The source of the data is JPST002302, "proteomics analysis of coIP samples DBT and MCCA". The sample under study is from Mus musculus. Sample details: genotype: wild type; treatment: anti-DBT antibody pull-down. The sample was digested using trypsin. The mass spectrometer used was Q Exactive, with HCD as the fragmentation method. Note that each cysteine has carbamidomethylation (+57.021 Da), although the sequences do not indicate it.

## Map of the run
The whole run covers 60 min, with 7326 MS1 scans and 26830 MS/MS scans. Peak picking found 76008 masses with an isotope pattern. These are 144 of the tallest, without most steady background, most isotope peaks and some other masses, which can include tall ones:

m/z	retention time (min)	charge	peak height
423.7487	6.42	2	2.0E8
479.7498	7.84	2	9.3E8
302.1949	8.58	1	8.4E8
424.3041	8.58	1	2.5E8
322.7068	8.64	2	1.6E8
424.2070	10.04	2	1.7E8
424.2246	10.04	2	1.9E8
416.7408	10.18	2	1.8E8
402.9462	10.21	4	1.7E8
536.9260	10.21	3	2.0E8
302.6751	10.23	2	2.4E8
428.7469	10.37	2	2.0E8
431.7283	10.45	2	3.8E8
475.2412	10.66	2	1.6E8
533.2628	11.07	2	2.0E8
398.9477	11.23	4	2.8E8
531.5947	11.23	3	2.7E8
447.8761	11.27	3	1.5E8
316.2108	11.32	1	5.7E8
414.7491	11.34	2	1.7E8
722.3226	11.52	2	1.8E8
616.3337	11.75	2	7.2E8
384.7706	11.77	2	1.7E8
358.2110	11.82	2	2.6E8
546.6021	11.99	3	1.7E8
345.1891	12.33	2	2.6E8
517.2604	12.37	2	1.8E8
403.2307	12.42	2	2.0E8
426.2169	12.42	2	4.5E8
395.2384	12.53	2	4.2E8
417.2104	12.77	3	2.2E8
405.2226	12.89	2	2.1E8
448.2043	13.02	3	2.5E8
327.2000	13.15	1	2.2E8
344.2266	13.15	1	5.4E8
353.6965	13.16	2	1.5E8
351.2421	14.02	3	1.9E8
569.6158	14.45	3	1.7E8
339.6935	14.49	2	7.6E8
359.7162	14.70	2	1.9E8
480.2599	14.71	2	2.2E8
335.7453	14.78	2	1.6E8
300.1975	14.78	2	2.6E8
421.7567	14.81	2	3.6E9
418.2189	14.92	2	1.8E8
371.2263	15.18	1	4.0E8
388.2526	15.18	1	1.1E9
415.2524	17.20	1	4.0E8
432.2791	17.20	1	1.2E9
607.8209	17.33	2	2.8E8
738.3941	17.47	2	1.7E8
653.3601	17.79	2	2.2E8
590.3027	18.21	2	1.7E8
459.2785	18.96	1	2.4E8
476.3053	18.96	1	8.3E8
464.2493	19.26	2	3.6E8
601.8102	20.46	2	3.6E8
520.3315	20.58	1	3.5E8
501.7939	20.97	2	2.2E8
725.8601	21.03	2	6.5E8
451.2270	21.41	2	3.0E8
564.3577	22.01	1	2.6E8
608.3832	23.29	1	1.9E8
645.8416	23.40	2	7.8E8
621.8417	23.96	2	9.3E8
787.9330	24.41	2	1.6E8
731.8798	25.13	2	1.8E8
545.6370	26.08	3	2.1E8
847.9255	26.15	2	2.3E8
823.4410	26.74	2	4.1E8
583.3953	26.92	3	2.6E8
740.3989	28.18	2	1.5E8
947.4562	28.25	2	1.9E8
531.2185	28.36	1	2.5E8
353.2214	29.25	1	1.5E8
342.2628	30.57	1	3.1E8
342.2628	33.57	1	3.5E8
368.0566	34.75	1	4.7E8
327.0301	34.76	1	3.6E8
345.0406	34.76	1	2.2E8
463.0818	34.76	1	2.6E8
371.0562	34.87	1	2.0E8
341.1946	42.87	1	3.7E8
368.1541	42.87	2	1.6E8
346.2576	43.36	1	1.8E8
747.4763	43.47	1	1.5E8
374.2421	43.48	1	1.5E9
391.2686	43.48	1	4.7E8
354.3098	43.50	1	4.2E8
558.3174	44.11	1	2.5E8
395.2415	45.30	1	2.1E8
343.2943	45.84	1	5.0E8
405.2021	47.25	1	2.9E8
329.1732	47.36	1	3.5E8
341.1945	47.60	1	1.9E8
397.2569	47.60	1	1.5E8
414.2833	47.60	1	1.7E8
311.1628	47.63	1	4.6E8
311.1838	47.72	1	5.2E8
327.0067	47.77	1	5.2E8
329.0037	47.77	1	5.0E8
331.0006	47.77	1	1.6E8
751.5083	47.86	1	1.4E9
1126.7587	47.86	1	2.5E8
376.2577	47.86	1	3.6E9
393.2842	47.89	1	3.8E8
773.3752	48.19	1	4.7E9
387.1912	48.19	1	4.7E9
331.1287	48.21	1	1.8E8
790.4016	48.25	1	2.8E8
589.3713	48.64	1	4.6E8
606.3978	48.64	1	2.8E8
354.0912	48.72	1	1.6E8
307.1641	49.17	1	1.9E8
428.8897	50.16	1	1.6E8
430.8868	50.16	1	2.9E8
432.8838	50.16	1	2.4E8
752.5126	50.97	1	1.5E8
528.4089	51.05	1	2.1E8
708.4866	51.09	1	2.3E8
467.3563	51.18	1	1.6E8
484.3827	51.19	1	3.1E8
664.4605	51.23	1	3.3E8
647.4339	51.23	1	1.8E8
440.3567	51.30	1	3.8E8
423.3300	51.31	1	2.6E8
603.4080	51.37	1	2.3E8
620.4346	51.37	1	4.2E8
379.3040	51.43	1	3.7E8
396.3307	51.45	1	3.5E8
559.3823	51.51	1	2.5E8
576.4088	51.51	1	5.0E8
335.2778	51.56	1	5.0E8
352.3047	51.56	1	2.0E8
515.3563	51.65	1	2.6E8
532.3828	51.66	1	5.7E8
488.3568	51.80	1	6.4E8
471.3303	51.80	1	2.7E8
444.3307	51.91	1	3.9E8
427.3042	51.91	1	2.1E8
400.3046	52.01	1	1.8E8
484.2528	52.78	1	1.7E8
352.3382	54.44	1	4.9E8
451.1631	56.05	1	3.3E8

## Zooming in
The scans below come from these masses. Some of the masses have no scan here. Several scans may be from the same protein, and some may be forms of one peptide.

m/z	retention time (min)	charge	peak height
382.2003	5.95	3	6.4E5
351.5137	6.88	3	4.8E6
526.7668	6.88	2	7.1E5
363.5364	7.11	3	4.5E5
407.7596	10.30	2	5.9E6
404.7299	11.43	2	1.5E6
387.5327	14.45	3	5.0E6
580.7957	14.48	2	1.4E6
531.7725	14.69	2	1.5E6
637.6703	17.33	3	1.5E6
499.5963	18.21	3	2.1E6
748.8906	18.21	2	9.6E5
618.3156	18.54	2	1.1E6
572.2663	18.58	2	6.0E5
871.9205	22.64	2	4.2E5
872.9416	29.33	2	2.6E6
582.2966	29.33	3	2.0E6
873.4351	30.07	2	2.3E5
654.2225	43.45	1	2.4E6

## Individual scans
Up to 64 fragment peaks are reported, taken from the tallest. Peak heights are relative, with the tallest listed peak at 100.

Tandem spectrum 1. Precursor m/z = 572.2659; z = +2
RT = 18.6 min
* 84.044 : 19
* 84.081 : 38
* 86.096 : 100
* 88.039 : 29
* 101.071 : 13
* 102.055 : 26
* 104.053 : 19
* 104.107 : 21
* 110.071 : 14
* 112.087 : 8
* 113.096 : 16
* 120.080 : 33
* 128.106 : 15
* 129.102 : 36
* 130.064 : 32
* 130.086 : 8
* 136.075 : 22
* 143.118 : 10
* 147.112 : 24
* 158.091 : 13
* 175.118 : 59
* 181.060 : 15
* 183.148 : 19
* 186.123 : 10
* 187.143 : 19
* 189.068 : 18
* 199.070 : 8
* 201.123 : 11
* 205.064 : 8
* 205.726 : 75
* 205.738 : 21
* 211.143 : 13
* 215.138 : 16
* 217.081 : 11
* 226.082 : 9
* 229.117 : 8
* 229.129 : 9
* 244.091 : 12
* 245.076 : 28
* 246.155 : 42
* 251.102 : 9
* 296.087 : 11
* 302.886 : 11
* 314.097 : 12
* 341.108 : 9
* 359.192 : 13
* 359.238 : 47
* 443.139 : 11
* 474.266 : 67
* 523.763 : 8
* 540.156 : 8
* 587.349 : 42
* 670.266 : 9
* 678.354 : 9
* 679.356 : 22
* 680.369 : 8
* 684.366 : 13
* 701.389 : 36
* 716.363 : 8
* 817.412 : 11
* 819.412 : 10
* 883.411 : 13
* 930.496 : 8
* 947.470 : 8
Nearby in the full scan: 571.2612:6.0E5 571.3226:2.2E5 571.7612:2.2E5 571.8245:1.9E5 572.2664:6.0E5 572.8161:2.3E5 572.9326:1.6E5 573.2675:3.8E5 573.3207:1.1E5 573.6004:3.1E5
Candidate sequences:
- [-17.0265]-QSDENLDLAR 99%
From: Lon protease homolog, mitochondrial (Lonp1, Q8CGK3)
Identified fragments:
y1 +R	175.118
y2 +A	246.155
y3 +L	359.238
y4 +D	474.266
y5 +L	587.349
y6 +N	701.389
b2 +[-17.0265]-QS	199.070
b3 +D	314.097
b4 +E	443.139
b6 +NL	670.266
y1-NH3	158.091
y2-NH3	229.129
y6-NH3	684.366
b2-H2O	181.060
b3-H2O	296.087
b5-NH3	540.156
a1	84.044
Imm-L/I	86.096
Imm-D	88.039
Imm-Q	101.071
Imm-E	102.055
Imm-R-NH3	112.087

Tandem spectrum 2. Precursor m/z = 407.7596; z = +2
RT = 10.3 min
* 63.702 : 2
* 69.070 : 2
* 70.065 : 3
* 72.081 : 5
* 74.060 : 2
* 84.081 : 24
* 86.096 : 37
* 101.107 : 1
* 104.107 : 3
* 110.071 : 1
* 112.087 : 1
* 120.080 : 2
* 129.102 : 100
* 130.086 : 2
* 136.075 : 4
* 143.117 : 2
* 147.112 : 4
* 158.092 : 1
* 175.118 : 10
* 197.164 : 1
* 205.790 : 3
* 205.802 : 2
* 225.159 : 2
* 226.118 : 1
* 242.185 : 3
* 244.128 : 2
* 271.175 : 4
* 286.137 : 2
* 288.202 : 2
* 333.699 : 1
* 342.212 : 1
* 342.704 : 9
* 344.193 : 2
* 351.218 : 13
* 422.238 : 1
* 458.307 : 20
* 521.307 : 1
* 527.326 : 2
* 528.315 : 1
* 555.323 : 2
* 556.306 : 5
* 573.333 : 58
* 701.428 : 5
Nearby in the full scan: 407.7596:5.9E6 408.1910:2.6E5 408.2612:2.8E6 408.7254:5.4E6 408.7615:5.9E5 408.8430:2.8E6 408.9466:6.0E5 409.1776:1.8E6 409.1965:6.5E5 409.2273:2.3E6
Candidate sequences:
- KIVDALR 60%
- LKDALVR 15%
More than one sequence is compatible with the scan.
Identified fragments, taking the likeliest candidate:
y1 +R	175.118
y2 +L	288.202
y5 +VDA	573.333
b2 +KI	242.185
y1-NH3	158.092
y2-NH3	271.175
y3-NH3	342.212
y5-H2O	555.323
y5-NH3	556.306
b2-NH3	225.159
a1	101.107
int(VDA)	286.137
Imm-V	72.081
Imm-K-NH3	84.081
Imm-L/I	86.096
Imm-R-NH3	112.087

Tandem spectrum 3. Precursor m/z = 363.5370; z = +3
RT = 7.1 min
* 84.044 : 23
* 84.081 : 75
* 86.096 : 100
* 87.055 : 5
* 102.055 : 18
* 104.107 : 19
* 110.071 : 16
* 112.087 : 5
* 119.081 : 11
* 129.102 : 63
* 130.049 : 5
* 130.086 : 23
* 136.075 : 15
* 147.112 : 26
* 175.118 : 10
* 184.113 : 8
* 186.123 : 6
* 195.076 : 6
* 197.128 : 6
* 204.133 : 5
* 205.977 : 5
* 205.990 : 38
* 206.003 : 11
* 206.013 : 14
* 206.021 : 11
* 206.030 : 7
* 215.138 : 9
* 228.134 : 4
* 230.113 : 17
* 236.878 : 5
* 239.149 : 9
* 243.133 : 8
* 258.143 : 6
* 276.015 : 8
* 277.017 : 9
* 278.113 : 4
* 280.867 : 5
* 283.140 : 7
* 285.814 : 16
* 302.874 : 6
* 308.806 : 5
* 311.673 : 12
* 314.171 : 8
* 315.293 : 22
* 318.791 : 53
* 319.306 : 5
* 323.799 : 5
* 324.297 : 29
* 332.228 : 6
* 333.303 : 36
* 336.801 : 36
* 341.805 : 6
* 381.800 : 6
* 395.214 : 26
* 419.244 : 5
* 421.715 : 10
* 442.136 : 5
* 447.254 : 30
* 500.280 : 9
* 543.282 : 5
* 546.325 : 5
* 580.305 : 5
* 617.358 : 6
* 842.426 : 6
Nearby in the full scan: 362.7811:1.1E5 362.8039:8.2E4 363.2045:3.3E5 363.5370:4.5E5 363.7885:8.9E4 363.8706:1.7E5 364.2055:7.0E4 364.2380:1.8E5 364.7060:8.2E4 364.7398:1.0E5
Candidate sequences:
- TQLEAVN[+0.9840]GKK 85%
From: Heat shock 70 kDa protein 12B (Hspa12b, Q9CZJ2)
Identified fragments:
y1 +K	147.112
y3 +GK	332.228
y4 +N[+0.9840]	447.254
y5 +V	546.325
y6 +A	617.358
b2 +TQ	230.113
y1-H2O	129.102
y1-NH3	130.086
int(LEA)	314.171
Imm-E-H2O	84.044
Imm-K-NH3	84.081
Imm-L/I	86.096
Imm-E	102.055

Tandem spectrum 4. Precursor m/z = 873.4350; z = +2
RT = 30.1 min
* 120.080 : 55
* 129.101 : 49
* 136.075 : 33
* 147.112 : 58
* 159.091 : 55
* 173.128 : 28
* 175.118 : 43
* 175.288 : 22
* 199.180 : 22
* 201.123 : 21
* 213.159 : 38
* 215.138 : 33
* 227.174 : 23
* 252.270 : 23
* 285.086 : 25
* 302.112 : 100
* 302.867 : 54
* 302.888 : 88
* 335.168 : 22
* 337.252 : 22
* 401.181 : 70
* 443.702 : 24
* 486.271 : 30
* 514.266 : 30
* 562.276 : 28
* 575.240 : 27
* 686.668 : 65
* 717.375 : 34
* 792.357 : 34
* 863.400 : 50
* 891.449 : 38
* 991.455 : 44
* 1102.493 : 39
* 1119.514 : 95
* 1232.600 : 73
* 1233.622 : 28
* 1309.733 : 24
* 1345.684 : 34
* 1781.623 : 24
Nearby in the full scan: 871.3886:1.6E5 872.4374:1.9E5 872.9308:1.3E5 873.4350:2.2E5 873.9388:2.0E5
Candidate sequences:
- WDVLIQQATQ[+0.9840]CLNR 85%
- WDVLIQQATQCLN[+0.9840]R 10%
These differ only in where the modification sits.
From: Heterogeneous nuclear ribonucleoprotein U-like protein 1 (Hnrnpul1, Q8VDM6)
Identified fragments, taking the likeliest candidate:
y1 +R	175.118
y4 +CLN	562.276
y6 +TQ[+0.9840]	792.357
y7 +A	863.400
y8 +Q	991.455
y9 +Q	1119.514
y10 +I	1232.600
y11 +L	1345.684
b2 +WD	302.112
b3 +V	401.181
b4 +L	514.266
y9-NH3	1102.493
a4	486.271
int(LI-CO)	199.180
int(VL)	213.159
int(LI)	227.174
Imm-W	159.091

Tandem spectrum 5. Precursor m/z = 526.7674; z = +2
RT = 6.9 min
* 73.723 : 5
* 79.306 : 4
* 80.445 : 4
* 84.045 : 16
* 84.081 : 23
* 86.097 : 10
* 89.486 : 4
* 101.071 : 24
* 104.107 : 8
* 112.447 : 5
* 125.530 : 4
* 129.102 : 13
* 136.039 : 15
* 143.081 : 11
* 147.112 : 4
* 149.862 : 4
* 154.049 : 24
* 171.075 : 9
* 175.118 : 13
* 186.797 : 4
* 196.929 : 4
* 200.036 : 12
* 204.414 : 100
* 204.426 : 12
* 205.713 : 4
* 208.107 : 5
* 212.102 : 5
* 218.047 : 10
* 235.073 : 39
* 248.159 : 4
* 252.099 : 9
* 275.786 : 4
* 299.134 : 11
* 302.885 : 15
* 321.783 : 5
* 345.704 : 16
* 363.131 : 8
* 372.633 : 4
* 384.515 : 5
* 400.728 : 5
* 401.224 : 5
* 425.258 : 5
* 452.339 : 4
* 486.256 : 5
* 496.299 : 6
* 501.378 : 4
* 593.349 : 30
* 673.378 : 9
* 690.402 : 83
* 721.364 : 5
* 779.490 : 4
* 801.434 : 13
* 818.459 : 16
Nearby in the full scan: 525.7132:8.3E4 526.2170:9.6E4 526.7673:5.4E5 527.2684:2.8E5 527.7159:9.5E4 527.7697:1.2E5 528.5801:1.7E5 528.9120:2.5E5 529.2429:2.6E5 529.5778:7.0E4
Candidate sequences:
- SM[+15.9949]QPPAHLR 99%
From: Nebulette (Nebl, B7ZCI2)
Identified fragments:
y1 +R	175.118
y3 +HL	425.258
y4 +A	496.299
y5 +P	593.349
y6 +P	690.402
y6++	345.704
y7 +Q	818.459
b2 +SM[+15.9949]	235.073
b3 +Q	363.131
y6-NH3	673.378
y7-NH3	801.434
y7-NH3++	401.224
b2-CH4SO	171.075
b3-CH4SO	299.134
Imm-Q-NH3	84.045
Imm-L/I	86.097
Imm-Q	101.071

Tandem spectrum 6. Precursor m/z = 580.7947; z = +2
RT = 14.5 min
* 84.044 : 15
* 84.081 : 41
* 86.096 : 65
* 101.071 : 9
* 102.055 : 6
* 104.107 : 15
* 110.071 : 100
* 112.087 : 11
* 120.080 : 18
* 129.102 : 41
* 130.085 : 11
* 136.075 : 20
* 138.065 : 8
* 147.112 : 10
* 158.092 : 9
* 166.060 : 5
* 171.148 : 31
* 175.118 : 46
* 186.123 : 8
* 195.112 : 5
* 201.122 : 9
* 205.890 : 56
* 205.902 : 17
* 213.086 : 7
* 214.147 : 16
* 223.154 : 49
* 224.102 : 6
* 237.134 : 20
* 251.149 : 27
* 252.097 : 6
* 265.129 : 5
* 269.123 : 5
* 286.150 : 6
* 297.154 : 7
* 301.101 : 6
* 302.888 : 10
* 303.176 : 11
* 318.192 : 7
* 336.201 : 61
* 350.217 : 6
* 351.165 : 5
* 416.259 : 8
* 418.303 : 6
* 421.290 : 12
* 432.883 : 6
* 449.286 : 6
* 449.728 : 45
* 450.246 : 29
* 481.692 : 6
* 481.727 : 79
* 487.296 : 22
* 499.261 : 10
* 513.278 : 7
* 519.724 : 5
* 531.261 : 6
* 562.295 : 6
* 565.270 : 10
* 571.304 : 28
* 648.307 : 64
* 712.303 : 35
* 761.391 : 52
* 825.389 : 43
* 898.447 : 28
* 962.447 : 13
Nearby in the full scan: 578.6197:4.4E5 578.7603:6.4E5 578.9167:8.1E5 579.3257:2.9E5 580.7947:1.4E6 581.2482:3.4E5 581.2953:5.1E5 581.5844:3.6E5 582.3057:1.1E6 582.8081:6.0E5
Candidate sequences:
- VVHIM[+15.9949]DFQR 99%
From: Matrin-3 (Matr3, Q8K310)
Identified fragments:
y1 +R	175.118
y2 +Q	303.176
y3 +F	450.246
y4 +D	565.270
y5 +M[+15.9949]	712.303
y6 +I	825.389
y7 +H	962.447
y7++	481.727
y8++ +V	531.261
b3 +VVH	336.201
b4 +I	449.286
y1-NH3	158.092
y2-NH3	286.150
y5-CH4SO	648.307
y6-CH4SO	761.391
y7-CH4SO	898.447
y7-CH4SO++	449.728
y8-CH4SO++	499.261
b3-H2O	318.192
a2	171.148
a4	421.290
int(HI-CO)	223.154
int(VH)	237.134
int(HI)	251.149
int(VHI)	350.217
Imm-Q-NH3	84.044
Imm-L/I	86.096
Imm-Q	101.071
Imm-H	110.071
Imm-R-NH3	112.087
Imm-F	120.080

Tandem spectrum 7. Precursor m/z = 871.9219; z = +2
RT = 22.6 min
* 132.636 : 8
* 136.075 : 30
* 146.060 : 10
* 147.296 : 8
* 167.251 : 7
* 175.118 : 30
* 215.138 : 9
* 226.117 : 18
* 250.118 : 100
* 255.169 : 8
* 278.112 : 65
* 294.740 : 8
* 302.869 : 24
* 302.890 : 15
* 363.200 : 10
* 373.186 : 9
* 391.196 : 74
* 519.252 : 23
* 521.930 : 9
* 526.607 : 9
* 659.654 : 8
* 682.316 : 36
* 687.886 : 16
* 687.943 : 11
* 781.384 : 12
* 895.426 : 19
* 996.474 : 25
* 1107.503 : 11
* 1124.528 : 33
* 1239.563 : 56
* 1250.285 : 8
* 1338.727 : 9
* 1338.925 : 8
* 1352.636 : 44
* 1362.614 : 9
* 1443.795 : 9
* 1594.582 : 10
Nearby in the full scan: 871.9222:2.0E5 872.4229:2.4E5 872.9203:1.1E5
Candidate sequences:
- NYILDQTNVYGSAQ[+0.9840]R 95%
From: Heterogeneous nuclear ribonucleoprotein U-like protein 1 (Hnrnpul1, Q8VDM6)
Identified fragments:
y1 +R	175.118
y5	519.252
y6 +Y	682.316
y7 +V	781.384
y8 +N	895.426
y9 +T	996.474
y10 +Q	1124.528
y11 +D	1239.563
y12 +L	1352.636
b2 +NY	278.112
b3 +I	391.196
y10-NH3	1107.503
b3-H2O	373.186
a2	250.118
a3	363.200
Imm-Y	136.075

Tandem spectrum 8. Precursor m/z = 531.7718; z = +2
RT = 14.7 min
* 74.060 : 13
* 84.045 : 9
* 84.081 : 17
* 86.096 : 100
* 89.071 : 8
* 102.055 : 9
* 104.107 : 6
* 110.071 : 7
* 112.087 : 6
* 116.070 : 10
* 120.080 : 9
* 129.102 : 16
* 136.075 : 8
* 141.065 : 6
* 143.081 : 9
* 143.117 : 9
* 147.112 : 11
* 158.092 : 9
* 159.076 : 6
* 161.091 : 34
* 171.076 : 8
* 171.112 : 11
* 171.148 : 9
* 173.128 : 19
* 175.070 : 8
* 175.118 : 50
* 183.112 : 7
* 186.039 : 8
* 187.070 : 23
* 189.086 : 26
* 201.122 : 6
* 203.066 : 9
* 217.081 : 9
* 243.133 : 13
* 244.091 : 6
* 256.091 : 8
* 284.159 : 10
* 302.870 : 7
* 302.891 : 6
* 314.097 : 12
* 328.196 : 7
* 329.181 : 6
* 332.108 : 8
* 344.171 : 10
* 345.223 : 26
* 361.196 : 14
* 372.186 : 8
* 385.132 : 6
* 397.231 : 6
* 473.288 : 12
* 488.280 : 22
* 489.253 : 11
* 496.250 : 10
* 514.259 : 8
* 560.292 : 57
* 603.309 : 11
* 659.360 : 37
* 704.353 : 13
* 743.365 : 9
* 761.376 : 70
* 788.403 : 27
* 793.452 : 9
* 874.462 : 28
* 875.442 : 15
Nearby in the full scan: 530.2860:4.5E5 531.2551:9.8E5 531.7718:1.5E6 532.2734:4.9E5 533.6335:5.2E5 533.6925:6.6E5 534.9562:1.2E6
Candidate sequences:
- TSLGTDALER 99%
From: Protein mono-ADP-ribosyltransferase PARP12 (Parp12, Q8BZ20)
Identified fragments:
y1 +R	175.118
y4 +ALE	488.280
y5 +D	603.309
y6 +T	704.353
y7 +G	761.376
y8 +L	874.462
b2 +TS	189.086
y1-NH3	158.092
y6-NH3++	344.171
y7-H2O	743.365
y7-H2O++	372.186
b2-H2O	171.076
b3-H2O	284.159
a1	74.060
a2	161.091
int(GT-H2O)	141.065
int(LG-CO)	143.117
int(GT)	159.076
int(LG)	171.112
int(SL-CO)	173.128
int(SL-H2O)	183.112
int(DA)	187.070
int(SL)	201.122
int(TD)	217.081
int(LE)	243.133
Imm-E-H2O	84.045
Imm-L/I	86.096
Imm-E	102.055
Imm-R-NH3	112.087

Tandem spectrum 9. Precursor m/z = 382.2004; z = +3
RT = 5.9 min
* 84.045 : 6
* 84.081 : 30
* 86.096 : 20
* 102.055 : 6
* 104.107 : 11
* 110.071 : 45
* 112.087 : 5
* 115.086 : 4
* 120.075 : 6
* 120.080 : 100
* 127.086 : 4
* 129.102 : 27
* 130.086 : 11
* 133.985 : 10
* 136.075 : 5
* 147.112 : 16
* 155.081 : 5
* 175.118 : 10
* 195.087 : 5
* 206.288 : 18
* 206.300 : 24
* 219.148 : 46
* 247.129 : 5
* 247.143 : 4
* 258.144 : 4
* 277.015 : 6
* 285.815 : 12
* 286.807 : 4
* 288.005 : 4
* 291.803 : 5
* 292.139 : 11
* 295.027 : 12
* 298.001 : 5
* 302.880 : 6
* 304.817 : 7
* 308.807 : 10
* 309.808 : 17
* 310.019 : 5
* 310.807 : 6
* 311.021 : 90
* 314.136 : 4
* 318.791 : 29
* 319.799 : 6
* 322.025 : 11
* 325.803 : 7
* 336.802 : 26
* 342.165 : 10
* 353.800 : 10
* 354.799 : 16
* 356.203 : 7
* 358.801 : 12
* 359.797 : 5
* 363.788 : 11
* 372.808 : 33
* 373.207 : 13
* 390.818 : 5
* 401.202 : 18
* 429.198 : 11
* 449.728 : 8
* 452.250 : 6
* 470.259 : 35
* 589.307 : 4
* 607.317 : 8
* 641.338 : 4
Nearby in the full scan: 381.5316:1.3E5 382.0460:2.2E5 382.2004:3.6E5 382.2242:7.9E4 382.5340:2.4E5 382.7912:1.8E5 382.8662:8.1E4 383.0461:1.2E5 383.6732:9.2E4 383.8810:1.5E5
Candidate sequences:
- FVPGHHPPEK 99%
From: Heat shock 70 kDa protein 12B (Hspa12b, Q9CZJ2)
Identified fragments:
y1 +K	147.112
y3 +PE	373.207
y4 +P	470.259
y5 +H	607.317
y7++ +GH	401.202
y8++ +P	449.728
b2 +FV	247.143
y1-H2O	129.102
y1-NH3	130.086
y2-H2O	258.144
y4-H2O	452.250
y5-H2O	589.307
a2	219.148
int(PGH)	292.139
int(PGHH)	429.198
Imm-E-H2O	84.045
Imm-K-NH3	84.081
Imm-E	102.055
Imm-H	110.071
Imm-F	120.080

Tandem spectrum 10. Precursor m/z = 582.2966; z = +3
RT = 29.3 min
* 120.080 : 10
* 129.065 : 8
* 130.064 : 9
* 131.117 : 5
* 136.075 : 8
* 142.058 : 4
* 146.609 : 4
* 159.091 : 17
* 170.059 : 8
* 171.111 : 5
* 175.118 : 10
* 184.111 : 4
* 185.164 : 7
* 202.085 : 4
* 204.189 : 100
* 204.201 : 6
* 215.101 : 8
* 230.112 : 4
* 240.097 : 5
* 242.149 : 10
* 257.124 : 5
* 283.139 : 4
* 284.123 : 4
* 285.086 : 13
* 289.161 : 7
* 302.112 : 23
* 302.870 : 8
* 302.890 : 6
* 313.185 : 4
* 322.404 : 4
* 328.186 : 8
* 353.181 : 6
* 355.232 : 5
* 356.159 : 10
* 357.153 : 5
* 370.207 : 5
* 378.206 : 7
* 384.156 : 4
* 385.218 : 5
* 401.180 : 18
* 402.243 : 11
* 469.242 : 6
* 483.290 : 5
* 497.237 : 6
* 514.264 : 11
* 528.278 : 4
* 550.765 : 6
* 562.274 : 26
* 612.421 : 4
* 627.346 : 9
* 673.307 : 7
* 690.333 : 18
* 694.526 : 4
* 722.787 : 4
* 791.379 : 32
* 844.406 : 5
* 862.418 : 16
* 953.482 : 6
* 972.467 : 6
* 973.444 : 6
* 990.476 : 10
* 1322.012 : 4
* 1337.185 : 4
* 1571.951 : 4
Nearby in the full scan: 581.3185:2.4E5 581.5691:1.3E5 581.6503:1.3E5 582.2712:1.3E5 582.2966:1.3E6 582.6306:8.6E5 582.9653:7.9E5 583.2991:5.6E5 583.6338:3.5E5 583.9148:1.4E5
Against scan 4, this peptide measures about 0.99 Da lighter. The peaks in common include that scan's b2, b3, b4, y1 and y4. Shifted by that mass: that scan's y6 to 791.379, y7 to 862.418, y8 to 990.476.
Candidate sequences:
- WDVLIQQATQCLNR 99%
From: Heterogeneous nuclear ribonucleoprotein U-like protein 1 (Hnrnpul1, Q8VDM6)
Identified fragments:
y1 +R	175.118
y2 +N	289.161
y3 +L	402.243
y4 +C	562.274
y5 +Q	690.333
y6 +T	791.379
y7 +A	862.418
y8 +Q	990.476
b2 +WD	302.112
b3 +V	401.180
b4 +L	514.264
b5 +I	627.346
y3-NH3	385.218
y5-NH3	673.307
y7-H2O	844.406
y8-H2O	972.467
y8-NH3	973.444
y9-H2O++	550.765
int(DV)	215.101
int(TQ)	230.112
int(IQ)	242.149
int(QQ)	257.124
int(DVL)	328.186
int(LIQ)	355.232
int(IQQ)	370.207
int(LIQQ)	483.290
Imm-W	159.091

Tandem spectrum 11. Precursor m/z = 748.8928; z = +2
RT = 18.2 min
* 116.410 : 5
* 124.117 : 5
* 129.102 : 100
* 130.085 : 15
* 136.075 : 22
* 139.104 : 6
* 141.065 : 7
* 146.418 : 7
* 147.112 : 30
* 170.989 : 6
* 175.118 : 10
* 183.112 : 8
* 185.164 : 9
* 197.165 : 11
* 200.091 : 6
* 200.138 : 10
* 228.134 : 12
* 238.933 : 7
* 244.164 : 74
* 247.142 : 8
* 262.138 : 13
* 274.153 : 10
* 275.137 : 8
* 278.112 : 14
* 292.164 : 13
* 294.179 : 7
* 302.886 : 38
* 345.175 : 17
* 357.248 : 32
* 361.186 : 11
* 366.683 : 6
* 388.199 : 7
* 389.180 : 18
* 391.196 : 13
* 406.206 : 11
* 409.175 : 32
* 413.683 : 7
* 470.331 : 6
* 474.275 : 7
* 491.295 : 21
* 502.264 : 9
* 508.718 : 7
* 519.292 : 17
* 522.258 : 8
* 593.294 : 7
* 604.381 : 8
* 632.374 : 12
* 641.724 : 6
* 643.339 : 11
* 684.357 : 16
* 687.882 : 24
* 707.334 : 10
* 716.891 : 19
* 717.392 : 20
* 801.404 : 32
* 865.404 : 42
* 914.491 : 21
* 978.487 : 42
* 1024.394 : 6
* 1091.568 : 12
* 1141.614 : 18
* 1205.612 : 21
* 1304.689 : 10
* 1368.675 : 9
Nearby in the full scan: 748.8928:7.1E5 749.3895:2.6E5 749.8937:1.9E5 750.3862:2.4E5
Candidate sequences:
- KYNILGTNAIM[+15.9949]DK 99%
From: Heterogeneous nuclear ribonucleoprotein U-like protein 1 (Hnrnpul1, Q8VDM6)
Identified fragments:
y1 +K	147.112
y2 +D	262.138
y3 +M[+15.9949]	409.175
y4 +I	522.258
y5 +A	593.294
y6 +N	707.334
y8 +GT	865.404
y9 +L	978.487
y10 +I	1091.568
y11 +N	1205.612
y12 +Y	1368.675
b2 +KY	292.164
b3 +N	406.206
b4 +I	519.292
b5 +L	632.374
y1-H2O	129.102
y1-NH3	130.085
y3-CH4SO	345.175
y6-CH4SO	643.339
y8-CH4SO	801.404
y9-CH4SO	914.491
y11-CH4SO	1141.614
b2-H2O	274.153
b2-NH3	275.137
b3-H2O	388.199
b3-NH3	389.180
b4-NH3	502.264
a4	491.295
a5	604.381
precursor-CH4SO++	716.891
int(YNI)	391.196
Imm-Y	136.075
precursor-CH4SO++ M+1	717.392

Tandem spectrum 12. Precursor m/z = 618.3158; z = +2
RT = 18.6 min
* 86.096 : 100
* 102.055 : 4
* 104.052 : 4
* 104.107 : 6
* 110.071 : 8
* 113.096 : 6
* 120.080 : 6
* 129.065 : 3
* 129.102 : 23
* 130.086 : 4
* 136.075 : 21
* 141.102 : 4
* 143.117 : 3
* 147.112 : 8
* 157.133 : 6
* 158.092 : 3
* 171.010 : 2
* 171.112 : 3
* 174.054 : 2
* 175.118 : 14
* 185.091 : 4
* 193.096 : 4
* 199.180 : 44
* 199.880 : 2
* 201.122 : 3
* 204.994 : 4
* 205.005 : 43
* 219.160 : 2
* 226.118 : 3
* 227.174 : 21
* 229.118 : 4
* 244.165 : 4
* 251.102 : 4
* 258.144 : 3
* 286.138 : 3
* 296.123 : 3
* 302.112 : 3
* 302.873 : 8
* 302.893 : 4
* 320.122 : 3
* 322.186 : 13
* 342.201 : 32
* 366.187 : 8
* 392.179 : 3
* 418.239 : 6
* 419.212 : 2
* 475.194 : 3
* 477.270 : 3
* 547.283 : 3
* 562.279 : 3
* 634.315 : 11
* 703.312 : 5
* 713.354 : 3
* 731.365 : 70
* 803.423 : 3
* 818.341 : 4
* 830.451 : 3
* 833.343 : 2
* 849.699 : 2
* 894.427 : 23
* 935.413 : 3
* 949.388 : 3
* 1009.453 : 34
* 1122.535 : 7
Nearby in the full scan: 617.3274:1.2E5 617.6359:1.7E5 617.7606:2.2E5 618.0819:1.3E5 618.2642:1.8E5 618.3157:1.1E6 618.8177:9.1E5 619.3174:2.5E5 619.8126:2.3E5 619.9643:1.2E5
Candidate sequences:
- ILDYPSEVSGR 99%
From: Muscular LMNA-interacting protein (Mlip, Q5FW52)
Identified fragments:
y1 +R	175.118
y4 +VSG	418.239
y5 +E	547.283
y6 +S	634.315
y7 +P	731.365
y7++	366.187
y8 +Y	894.427
y9 +D	1009.453
y10 +L	1122.535
b2 +IL	227.174
b3 +D	342.201
y1-NH3	158.092
y7-H2O	713.354
a2	199.180
int(PS)	185.091
int(LD-CO)	201.122
int(LD)	229.118
int(LDY)	392.179
Imm-L/I	86.096
Imm-E	102.055
Imm-Y	136.075

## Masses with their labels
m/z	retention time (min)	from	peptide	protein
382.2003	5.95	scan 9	FVPGHHPPEK	Hspa12b
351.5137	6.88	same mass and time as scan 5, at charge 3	SM[+15.9949]QPPAHLR	Nebl
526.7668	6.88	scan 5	SM[+15.9949]QPPAHLR	Nebl
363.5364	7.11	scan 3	TQLEAVN[+0.9840]GKK	Hspa12b
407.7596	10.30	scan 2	KIVDALR (uncertain)	-
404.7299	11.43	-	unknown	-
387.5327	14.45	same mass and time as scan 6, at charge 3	VVHIM[+15.9949]DFQR	Matr3
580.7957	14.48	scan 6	VVHIM[+15.9949]DFQR	Matr3
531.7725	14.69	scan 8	TSLGTDALER	Parp12
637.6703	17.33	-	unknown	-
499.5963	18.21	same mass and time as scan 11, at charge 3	KYNILGTNAIM[+15.9949]DK	Hnrnpul1
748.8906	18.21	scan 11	KYNILGTNAIM[+15.9949]DK	Hnrnpul1
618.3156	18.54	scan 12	ILDYPSEVSGR	Mlip
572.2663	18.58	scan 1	[-17.0265]-QSDENLDLAR	Lonp1
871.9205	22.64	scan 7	NYILDQTNVYGSAQ[+0.9840]R	Hnrnpul1
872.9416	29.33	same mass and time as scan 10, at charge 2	WDVLIQQATQCLNR	Hnrnpul1
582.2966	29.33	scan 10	WDVLIQQATQCLNR	Hnrnpul1
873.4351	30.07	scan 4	WDVLIQQATQ[+0.9840]CLNR (site uncertain)	Hnrnpul1
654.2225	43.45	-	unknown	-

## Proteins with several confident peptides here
- Scans 3 and 9: 2 peptides of Heat shock 70 kDa protein 12B (Hspa12b, Q9CZJ2). These scans cover residues 157-166 and 551-560 of its 685 residues.
- Scans 4, 7, 10 and 11: 3 peptides of Heterogeneous nuclear ribonucleoprotein U-like protein 1 (Hnrnpul1, Q8VDM6). These scans cover residues 450-462, 478-491 and 502-516 of its 859 residues.